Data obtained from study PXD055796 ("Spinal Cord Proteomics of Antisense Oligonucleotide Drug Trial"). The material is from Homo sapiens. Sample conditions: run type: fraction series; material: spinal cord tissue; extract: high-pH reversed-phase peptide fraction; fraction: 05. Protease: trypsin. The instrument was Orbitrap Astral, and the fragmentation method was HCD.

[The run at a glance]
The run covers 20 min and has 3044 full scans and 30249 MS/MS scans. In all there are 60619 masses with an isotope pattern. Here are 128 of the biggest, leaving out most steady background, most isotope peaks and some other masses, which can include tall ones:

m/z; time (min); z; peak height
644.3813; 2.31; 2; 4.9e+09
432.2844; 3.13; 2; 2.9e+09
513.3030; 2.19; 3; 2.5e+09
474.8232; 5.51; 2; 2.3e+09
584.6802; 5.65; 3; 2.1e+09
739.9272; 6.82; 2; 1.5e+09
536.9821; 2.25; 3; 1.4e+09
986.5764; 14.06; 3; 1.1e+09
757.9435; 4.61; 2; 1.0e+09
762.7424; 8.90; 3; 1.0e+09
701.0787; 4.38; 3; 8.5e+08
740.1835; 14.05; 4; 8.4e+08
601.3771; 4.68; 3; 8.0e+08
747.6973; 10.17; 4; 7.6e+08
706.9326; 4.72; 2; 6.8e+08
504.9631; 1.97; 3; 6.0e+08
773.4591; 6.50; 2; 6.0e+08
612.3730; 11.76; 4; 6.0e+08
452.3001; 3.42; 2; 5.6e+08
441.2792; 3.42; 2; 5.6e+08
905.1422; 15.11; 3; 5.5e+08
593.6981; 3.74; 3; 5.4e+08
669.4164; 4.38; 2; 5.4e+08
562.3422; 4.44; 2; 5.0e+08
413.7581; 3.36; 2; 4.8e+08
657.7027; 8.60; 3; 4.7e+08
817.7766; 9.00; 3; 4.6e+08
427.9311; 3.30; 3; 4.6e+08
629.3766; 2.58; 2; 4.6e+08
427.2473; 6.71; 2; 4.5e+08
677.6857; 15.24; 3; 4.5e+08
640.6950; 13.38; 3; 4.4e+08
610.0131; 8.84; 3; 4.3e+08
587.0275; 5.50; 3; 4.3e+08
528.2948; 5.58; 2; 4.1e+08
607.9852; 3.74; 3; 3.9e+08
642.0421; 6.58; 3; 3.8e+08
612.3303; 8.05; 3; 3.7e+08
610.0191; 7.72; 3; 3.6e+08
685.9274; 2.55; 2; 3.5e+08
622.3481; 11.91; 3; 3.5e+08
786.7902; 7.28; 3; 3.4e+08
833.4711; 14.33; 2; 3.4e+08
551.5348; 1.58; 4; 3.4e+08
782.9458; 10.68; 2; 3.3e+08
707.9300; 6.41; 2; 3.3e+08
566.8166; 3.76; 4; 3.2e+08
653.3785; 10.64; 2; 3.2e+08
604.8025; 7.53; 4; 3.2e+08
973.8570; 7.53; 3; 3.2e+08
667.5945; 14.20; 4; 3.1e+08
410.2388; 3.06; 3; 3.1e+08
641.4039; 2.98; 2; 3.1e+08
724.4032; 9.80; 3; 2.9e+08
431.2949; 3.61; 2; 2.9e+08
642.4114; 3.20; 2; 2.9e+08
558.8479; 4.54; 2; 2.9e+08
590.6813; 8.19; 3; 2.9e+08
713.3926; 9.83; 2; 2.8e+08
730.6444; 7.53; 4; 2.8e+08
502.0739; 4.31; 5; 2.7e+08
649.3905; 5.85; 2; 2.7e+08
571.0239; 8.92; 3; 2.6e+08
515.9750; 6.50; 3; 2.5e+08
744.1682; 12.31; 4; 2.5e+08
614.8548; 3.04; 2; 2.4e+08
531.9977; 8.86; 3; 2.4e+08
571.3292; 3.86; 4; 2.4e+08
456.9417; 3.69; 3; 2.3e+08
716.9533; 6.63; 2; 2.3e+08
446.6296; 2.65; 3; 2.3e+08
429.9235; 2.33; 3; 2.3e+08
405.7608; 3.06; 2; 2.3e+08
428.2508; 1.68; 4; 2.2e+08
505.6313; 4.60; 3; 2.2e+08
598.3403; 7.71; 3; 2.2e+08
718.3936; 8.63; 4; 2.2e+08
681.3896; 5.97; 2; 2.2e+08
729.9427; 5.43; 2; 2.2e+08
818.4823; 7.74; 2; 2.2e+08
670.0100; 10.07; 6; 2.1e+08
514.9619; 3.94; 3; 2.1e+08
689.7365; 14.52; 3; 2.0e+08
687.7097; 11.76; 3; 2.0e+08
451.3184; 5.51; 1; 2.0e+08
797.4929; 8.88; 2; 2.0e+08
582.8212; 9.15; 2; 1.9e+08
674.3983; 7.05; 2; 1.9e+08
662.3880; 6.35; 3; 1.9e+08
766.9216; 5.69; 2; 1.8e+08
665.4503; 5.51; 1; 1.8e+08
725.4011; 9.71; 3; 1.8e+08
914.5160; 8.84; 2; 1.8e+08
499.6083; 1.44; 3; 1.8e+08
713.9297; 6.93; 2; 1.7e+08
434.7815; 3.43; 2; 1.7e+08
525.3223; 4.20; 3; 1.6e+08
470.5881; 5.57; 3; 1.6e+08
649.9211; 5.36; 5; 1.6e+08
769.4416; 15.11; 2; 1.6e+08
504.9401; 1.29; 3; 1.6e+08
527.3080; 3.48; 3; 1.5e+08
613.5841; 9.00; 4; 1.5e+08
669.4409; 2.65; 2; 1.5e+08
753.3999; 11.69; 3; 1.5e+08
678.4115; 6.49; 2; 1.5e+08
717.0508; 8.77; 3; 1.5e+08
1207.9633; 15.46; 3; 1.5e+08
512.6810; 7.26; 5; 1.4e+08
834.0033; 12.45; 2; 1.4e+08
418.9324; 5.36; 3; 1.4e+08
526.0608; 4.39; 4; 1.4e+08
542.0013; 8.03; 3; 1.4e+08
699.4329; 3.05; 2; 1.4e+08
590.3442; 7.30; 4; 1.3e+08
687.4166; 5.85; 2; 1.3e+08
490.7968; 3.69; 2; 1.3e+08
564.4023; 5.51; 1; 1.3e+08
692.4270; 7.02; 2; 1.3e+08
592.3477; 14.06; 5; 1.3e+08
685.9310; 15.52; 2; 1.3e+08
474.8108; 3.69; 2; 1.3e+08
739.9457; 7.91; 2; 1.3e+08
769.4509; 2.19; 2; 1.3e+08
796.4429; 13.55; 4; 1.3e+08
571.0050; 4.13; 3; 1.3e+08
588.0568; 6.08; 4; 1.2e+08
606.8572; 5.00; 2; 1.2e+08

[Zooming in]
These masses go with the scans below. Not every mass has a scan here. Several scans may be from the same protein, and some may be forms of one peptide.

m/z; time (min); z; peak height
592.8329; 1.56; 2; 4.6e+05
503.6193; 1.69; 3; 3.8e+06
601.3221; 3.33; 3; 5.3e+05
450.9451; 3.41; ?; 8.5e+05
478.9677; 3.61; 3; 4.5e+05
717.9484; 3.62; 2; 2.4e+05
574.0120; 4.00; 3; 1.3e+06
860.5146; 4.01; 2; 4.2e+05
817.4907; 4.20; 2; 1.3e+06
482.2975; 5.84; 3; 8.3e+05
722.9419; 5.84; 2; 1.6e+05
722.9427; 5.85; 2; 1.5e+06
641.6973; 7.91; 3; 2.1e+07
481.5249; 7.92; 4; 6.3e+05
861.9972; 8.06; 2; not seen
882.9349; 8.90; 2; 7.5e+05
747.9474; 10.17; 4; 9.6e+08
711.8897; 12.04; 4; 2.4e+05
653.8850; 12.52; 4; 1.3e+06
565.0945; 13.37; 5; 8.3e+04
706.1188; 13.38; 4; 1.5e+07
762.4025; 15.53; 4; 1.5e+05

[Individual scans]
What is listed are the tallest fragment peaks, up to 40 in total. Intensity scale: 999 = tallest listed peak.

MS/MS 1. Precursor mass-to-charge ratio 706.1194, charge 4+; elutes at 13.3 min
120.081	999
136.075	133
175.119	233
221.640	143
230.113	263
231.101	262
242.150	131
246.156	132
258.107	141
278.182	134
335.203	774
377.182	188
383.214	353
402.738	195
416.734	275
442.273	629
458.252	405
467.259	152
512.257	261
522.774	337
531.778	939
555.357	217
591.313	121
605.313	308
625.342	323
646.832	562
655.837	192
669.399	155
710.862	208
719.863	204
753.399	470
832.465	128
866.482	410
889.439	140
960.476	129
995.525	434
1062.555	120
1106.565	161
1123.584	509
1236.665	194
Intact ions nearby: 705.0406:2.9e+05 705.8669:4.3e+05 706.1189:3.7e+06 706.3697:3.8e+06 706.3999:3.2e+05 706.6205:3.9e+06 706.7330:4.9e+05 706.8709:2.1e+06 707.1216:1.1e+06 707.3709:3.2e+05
Hits:
#1 [TMTpro]-HLNYTEFTQFLQELQLEHAR (confidence 99%)
Assignments:
120.081 → Imm-F
136.075 → Imm-Y
175.119 → y1+
221.640 → b1++
230.113 → internal-TQ
242.150 → internal-LQ
246.156 → y2+
258.107 → internal-QE
278.182 → b2++
335.203 → b3++
377.182 → internal-FTQ
383.214 → y3+
416.734 → b4++
442.273 → b1+
458.252 → b5-H2O++
467.259 → b5++
512.257 → y4+
522.774 → b6-H2O++
531.778 → b6++
555.357 → b2+
605.313 → b7++
625.342 → y5+
646.832 → b8-H2O++
655.837 → b8++
669.399 → b3+
710.862 → b9-H2O++
719.863 → b9++
753.399 → y6+
832.465 → b4+
866.482 → y7+
995.525 → y8+
1062.555 → b6+
1106.565 → y9-NH3+
1123.584 → y9+
1236.665 → y10+

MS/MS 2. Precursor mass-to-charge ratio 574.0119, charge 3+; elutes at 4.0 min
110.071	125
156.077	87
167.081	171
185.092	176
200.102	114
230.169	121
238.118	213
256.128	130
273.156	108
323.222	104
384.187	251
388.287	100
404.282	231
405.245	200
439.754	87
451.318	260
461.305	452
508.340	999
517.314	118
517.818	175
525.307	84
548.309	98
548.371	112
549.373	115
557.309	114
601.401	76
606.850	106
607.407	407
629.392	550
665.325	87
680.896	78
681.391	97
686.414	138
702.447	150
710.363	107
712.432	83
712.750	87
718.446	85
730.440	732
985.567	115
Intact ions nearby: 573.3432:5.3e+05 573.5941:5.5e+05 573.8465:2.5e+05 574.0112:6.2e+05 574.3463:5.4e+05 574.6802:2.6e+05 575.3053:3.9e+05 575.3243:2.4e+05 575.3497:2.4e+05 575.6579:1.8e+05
Hits:
#1 [TMTpro]-VGPATPSAQVGK[TMTpro] (confidence 99%)
Assignments:
167.081 → internal-PS-H2O
185.092 → internal-PS
200.102 → internal-AQ
238.118 → internal-PSA-H2O
256.128 → internal-PSA
384.187 → internal-PSAQ
404.282 → b1+
451.318 → y1+
461.305 → b2+
508.340 → y2+
601.401 → a4+
607.407 → y3+
629.392 → b4+
702.447 → a5+
712.432 → b5-H2O+
718.446 → y4-NH3+
730.440 → b5+
985.567 → b8+

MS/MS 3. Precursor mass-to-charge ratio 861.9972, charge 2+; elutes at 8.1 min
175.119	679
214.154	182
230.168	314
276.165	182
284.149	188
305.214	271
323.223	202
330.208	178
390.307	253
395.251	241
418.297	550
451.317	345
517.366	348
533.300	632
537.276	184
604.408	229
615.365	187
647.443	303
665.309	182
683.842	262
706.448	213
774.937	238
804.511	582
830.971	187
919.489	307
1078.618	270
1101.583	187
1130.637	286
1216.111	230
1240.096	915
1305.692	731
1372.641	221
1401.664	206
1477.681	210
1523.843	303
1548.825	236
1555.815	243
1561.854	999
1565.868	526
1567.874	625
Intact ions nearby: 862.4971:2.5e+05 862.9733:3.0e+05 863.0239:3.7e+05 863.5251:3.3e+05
Hits:
#1 [TMTpro]-LVSISVGTEGTVTR (confidence 99%)
Assignments:
175.119 → y1+
276.165 → y2+
305.214 → tag ion
390.307 → a1+
418.297 → b1+
517.366 → b2+
533.300 → y5+
804.511 → b5+
919.489 → y9+
1101.583 → y11-H2O+
1305.692 → y13+

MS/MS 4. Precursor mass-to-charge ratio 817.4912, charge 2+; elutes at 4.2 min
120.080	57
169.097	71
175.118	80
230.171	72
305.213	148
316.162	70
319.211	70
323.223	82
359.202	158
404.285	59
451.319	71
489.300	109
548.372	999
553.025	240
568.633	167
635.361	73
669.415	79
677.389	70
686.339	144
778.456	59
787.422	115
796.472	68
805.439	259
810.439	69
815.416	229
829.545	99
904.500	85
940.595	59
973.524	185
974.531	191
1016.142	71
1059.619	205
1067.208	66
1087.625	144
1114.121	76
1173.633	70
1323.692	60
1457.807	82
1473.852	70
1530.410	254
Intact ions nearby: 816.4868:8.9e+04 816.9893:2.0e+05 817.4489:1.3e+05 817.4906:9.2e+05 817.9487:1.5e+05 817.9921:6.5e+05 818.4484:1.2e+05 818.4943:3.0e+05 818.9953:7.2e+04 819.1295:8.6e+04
Hits:
#1 [TMTpro]-PSSTQPALPK[TMTpro] (confidence 99%)
Assignments:
305.213 → tag ion
451.319 → y1+
489.300 → b2+
548.372 → y2+
787.422 → b5-H2O+
805.439 → b5+
829.545 → y5+
973.524 → b7+
974.531 → b7+ M+1

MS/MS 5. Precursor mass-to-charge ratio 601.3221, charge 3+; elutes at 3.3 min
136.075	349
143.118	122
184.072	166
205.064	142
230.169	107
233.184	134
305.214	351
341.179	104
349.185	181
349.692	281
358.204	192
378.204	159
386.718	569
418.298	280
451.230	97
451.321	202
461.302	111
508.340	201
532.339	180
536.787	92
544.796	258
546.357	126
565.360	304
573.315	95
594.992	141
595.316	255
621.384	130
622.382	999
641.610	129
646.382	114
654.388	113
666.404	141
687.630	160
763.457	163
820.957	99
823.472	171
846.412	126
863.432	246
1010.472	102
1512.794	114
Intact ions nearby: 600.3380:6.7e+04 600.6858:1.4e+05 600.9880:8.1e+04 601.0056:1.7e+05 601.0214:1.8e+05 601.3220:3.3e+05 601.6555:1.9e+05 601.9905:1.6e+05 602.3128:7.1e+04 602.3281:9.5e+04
Hits:
#1 [TMTpro]-LNNC[Carbamidomethyl]GM[Oxidation]GIGGGK[TMTpro] (confidence 99%)
Assignments:
305.214 → tag ion
418.298 → b1+
451.321 → y1+
508.340 → y2+
532.339 → b2+
565.360 → y3+
595.316 → precursor-H2O+++
622.382 → y4+
646.382 → b3+
846.412 → b5-NH3+
863.432 → b5+
1010.472 → b6+

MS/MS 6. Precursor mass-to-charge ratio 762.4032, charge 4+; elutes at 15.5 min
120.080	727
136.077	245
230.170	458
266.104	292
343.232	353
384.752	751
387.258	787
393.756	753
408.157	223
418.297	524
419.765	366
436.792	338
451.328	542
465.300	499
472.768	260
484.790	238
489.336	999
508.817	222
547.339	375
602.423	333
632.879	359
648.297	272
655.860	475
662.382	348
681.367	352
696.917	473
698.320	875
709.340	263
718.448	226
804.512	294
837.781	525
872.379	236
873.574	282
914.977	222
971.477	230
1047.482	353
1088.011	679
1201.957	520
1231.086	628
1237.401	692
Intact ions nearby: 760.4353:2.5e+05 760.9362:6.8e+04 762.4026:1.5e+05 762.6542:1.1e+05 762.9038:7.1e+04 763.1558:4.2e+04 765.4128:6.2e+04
Hits:
#1 [TMTpro]-LELLVGSPASC[Carbamidomethyl]MELELYGVDDK[TMTpro] (confidence 60%)
Assignments:
136.077 → Imm-Y
418.297 → b1+
547.339 → b2+
681.367 → y3+
1088.011 → y17++

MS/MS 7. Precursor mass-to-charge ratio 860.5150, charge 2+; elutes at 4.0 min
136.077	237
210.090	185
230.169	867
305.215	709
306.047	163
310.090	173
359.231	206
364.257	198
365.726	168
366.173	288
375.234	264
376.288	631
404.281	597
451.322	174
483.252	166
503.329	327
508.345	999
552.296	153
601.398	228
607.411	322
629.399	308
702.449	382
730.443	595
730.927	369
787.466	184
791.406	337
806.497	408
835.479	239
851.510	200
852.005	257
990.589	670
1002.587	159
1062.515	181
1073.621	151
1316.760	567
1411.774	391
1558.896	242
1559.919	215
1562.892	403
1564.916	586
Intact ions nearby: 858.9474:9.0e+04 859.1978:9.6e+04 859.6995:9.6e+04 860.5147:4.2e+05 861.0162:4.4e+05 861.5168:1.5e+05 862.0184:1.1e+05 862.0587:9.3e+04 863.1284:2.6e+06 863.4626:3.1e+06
The same neutral mass as scan 2, at another charge and at about the same time. Shared peaks include scan 2's b1+, b4+, b5+, y1+, y2+ and y3+.
Hits:
#1 [TMTpro]-VGPATPSAQVGK[TMTpro] (confidence 99%)
Assignments:
305.215 → tag ion
376.288 → a1+
404.281 → b1+
451.322 → y1+
508.345 → y2+
601.398 → a4+
607.411 → y3+
629.399 → b4+
702.449 → a5+
730.443 → b5+
806.497 → y5+
851.510 → precursor-H2O++
852.005 → precursor-NH3++
990.589 → y7+
1073.621 → y8-H2O+
1316.760 → y11+

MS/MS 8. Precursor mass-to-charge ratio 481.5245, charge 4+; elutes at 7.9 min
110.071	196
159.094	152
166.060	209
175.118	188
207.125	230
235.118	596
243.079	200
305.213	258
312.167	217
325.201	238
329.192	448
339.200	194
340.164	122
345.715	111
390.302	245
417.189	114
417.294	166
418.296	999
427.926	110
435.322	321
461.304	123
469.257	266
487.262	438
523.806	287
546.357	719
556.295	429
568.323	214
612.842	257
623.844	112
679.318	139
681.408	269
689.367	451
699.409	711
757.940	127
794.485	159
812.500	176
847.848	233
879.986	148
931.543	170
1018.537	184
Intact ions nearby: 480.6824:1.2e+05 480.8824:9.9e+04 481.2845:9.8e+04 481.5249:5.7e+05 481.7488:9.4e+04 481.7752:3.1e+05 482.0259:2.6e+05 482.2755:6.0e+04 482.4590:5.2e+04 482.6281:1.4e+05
Hits:
#1 [TMTpro]-LQMEAPHIIVGTPGR (confidence 99%)
Assignments:
110.071 → Imm-H
175.118 → y1+
207.125 → internal-PH-CO
235.118 → internal-PH
305.213 → tag ion
312.167 → y3-NH3+
329.192 → y3+
390.302 → a1+
418.296 → b1+
487.262 → y5+
523.806 → y10++
546.357 → b2+
556.295 → b7++
568.323 → y6-H2O+
612.842 → b8++
623.844 → y12++
681.408 → y7-H2O+
689.367 → y13++
699.409 → y7+
794.485 → y8-H2O+
812.500 → y8+
931.543 → y9-H2O+

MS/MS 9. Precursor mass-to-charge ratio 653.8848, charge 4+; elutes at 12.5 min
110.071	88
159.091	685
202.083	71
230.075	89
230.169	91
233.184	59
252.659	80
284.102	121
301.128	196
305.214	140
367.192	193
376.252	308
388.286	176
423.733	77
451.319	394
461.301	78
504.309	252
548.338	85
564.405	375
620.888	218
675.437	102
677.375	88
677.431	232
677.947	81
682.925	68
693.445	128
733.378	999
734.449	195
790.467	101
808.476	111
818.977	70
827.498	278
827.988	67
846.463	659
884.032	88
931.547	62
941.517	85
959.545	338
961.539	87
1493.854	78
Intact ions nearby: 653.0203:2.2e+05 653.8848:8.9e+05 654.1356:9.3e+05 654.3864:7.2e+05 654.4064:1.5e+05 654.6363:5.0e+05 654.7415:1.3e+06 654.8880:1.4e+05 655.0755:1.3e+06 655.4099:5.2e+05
Hits:
#1 [TMTpro]-AQNDLIWNIK[TMTpro]DELK[TMTpro] (confidence 99%)
Assignments:
159.091 → Imm-W
202.083 → internal-ND-CO
230.075 → internal-ND
301.128 → internal-WN
305.214 → tag ion
376.252 → b1+
451.319 → y1+
504.309 → b2+
548.338 → internal-K[TMTpro]D
564.405 → y2+
620.888 → y5++
675.437 → y3-H2O+
677.375 → internal-K[TMTpro]DE
677.431 → y6++
693.445 → y3+
733.378 → b4+
734.449 → y7++
790.467 → y4-H2O+
808.476 → y4+
818.977 → y8-NH3++
827.498 → y8++
846.463 → b5+
884.032 → y9++
931.547 → a6+
959.545 → b6+

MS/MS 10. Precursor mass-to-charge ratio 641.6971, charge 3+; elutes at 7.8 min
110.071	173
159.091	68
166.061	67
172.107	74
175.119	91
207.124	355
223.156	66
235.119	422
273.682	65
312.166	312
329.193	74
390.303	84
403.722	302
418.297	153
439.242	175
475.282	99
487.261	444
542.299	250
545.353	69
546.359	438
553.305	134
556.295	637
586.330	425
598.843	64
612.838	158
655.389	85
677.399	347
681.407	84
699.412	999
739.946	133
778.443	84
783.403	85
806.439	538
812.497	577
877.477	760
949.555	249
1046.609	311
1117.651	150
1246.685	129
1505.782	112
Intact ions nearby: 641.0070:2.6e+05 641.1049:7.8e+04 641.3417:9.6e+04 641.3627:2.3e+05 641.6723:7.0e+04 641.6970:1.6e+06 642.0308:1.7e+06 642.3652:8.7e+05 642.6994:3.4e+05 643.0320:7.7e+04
The same neutral mass as scan 8, in a different charge state and at about the same time. Recurring here: scan 8's b2+, b7++, b8++, y1+, y3+, y5+, y7+ and y8+.
Hits:
#1 [TMTpro]-LQMEAPHIIVGTPGR (confidence 99%)
Assignments:
110.071 → Imm-H
175.119 → y1+
207.124 → internal-PH-CO
235.119 → internal-PH
312.166 → y3-NH3+
329.193 → y3+
390.303 → a1+
418.297 → b1+
475.282 → y9++
487.261 → y5+
546.359 → b2+
556.295 → b7++
586.330 → y6+
612.838 → b8++
677.399 → b3+
681.407 → y7-H2O+
699.412 → y7+
778.443 → a4+
806.439 → b4+
812.497 → y8+
877.477 → b5+
949.555 → y9+
1046.609 → y10+
1117.651 → y11+
1246.685 → y12+
1505.782 → y14+

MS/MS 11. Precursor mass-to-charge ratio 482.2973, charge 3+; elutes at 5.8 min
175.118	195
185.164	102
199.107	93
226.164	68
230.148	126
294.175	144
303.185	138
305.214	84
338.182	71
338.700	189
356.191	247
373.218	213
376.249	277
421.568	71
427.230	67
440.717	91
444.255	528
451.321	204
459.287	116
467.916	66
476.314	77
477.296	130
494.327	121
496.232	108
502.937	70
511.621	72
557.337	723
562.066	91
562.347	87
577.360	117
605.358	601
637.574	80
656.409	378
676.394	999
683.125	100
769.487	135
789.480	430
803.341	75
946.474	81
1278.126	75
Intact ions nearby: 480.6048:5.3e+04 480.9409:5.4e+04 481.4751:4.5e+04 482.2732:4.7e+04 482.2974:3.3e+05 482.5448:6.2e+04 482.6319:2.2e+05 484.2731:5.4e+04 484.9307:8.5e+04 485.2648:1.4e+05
Hits:
#1 [TMTpro]-ATQALVLAPTR (confidence 99%)
Assignments:
175.118 → y1+
199.107 → internal-PT
305.214 → tag ion
356.191 → y3-NH3+
373.218 → y3+
376.249 → b1+
427.230 → y4-NH3+
444.255 → y4+
459.287 → b2-H2O+
477.296 → b2+
557.337 → y5+
577.360 → a3+
605.358 → b3+
656.409 → y6+
676.394 → b4+
769.487 → y7+
789.480 → b5+

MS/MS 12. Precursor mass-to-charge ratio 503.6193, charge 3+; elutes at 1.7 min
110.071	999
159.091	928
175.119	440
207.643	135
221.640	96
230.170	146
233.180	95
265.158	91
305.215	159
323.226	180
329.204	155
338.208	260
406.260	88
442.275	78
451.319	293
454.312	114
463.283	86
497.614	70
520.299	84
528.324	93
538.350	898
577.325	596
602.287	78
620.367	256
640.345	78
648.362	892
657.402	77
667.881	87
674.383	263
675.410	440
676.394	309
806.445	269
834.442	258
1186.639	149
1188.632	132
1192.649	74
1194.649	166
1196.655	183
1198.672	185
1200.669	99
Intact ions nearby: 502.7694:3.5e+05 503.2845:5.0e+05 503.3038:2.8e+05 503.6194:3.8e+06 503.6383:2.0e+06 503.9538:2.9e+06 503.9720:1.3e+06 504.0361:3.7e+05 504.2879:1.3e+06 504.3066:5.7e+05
Hits:
#1 [TMTpro]-TGNAWHSK[TMTpro] (confidence 99%)
Assignments:
110.071 → Imm-H
159.091 → Imm-W
305.215 → tag ion
329.204 → y3-H2O++
338.208 → y3++
406.260 → b1+
451.319 → y1+
463.283 → b2+
497.614 → precursor-H2O+++
538.350 → y2+
577.325 → b3+
620.367 → a4+
648.362 → b4+
657.402 → y3-H2O+
675.410 → y3+
806.445 → a5+
834.442 → b5+

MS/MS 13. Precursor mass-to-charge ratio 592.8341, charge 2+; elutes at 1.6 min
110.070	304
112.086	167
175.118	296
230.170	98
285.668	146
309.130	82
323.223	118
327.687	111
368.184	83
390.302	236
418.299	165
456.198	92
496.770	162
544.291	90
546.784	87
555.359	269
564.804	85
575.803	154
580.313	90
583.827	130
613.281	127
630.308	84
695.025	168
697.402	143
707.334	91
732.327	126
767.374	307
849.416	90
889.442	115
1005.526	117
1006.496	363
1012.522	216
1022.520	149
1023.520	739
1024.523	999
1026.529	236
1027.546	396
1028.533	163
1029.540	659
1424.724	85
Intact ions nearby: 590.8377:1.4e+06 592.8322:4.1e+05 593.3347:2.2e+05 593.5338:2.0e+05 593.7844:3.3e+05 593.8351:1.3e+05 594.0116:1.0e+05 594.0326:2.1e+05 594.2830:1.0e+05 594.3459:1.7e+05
Hits:
#1 [TMTpro]-LHFGHNR (confidence 95%)
Assignments:
110.070 → Imm-H
112.086 → Imm-R-NH3
175.118 → y1+
309.130 → internal-GHN
390.302 → a1+
418.299 → b1+
456.198 → internal-FGHN
496.770 → b6-H2O++
555.359 → b2+
583.827 → precursor-H2O++
613.281 → y5-NH3+
630.308 → y5+
767.374 → y6+

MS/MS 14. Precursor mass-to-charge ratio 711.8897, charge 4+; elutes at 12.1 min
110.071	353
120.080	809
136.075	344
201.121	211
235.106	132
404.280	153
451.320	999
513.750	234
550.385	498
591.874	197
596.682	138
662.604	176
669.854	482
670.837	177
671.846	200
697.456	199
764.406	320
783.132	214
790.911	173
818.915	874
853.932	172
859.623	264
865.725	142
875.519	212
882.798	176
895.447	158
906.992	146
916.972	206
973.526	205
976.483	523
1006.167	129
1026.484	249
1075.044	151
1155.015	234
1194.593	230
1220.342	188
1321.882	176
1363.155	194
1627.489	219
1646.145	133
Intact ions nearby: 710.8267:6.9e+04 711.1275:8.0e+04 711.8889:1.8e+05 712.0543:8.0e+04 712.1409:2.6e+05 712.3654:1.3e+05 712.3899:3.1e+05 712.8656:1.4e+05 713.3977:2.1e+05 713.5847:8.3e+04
Hits:
#1 [TMTpro]-TIAYGYIHDPSGGPVSLDFVK[TMTpro] (confidence 90%)
Assignments:
110.071 → Imm-H
120.080 → Imm-F
136.075 → Imm-Y
201.121 → internal-SL
235.106 → internal-AY
451.320 → y1+
550.385 → y2+
669.854 → b9++
697.456 → y3+
818.915 → b13++
916.972 → b15++
973.526 → b6+

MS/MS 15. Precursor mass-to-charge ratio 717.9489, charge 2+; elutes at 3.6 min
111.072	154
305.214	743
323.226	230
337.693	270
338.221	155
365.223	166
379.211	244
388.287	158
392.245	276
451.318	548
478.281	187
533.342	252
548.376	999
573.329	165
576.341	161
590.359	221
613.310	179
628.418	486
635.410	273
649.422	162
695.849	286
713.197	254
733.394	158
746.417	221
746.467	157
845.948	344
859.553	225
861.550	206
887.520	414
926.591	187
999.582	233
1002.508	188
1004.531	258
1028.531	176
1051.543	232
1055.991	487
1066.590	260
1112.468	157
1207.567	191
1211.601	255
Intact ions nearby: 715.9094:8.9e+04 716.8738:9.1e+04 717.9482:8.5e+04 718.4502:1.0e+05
Hits:
#1 [TMTpro]-RDLPTPK[TMTpro] (confidence 99%)
Assignments:
305.214 → tag ion
365.223 → y4-NH3++
451.318 → y1+
548.376 → y2+
576.341 → b2+
649.422 → y3+
746.467 → y4+
859.553 → y5+
887.520 → b5+

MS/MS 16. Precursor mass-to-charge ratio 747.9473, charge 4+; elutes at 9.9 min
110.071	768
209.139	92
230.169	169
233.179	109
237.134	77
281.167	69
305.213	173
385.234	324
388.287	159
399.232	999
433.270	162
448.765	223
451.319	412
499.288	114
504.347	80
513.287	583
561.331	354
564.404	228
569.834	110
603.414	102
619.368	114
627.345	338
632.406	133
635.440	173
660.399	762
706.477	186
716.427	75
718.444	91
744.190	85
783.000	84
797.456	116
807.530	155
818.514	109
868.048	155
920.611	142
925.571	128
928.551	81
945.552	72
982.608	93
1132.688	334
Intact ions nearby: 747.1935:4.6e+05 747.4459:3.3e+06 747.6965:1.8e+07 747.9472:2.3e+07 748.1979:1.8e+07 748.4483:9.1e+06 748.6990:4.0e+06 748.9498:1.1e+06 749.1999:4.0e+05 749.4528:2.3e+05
Hits: no reliable match

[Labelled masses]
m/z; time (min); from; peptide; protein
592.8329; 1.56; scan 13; [TMTpro]-LHFGHNR; SLC25A12
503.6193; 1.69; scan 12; [TMTpro]-TGNAWHSK[TMTpro]; PARP1
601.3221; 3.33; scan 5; [TMTpro]-LNNC[Carbamidomethyl]GM[Oxidation]GIGGGK[TMTpro]; RANGAP1
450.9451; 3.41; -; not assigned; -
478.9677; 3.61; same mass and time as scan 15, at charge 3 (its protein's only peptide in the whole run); [TMTpro]-RDLPTPK[TMTpro]; CDCA2 (rests on one peptide)
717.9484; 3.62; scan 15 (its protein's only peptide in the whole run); [TMTpro]-RDLPTPK[TMTpro]; CDCA2 (rests on one peptide)
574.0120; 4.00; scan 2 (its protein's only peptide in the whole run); [TMTpro]-VGPATPSAQVGK[TMTpro]; TCOF1 (rests on one peptide)
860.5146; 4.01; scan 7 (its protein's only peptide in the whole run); [TMTpro]-VGPATPSAQVGK[TMTpro]; TCOF1 (rests on one peptide)
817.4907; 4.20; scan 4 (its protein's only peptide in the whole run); [TMTpro]-PSSTQPALPK[TMTpro]; NDUFS7 (rests on one peptide)
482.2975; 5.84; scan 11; [TMTpro]-ATQALVLAPTR; EIF4A1
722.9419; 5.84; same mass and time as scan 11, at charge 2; [TMTpro]-ATQALVLAPTR; EIF4A1
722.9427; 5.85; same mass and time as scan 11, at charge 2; [TMTpro]-ATQALVLAPTR; EIF4A1
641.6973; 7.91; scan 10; [TMTpro]-LQMEAPHIIVGTPGR; EIF4A1
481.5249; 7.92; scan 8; [TMTpro]-LQMEAPHIIVGTPGR; EIF4A1
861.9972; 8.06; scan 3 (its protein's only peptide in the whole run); [TMTpro]-LVSISVGTEGTVTR; CTTNBP2 (rests on one peptide)
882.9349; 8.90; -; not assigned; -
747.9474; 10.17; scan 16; not assigned; -
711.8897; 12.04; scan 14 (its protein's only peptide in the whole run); [TMTpro]-TIAYGYIHDPSGGPVSLDFVK[TMTpro]; SARDH (rests on one peptide)
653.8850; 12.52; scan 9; [TMTpro]-AQNDLIWNIK[TMTpro]DELK[TMTpro]; PARP1
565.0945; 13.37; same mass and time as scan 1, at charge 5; [TMTpro]-HLNYTEFTQFLQELQLEHAR; SLC25A12
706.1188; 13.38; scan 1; [TMTpro]-HLNYTEFTQFLQELQLEHAR; SLC25A12
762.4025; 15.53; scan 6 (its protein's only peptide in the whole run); [TMTpro]-LELLVGSPASC[Carbamidomethyl]MELELYGVDDK[TMTpro] (uncertain); TBCB, if the peptide is right (rests on one peptide)

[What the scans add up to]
- Scans 1 and 13: 2 peptides of Electrogenic aspartate/glutamate antiporter SLC25A12, mitochondrial (SLC25A12, O75746). These scans cover residues 135-141 and 144-163 of its 678 residues.
- Scans 8, 10 and 11: 2 peptides of Eukaryotic initiation factor 4A-I (EIF4A1, P60842). These scans cover residues 100-110 and 147-161 of its 406 residues.
- Scans 9 and 12: 2 peptides of Poly [ADP-ribose] polymerase 1 (PARP1, P09874). These scans cover residues 240-253 and 622-629 of its 1014 residues.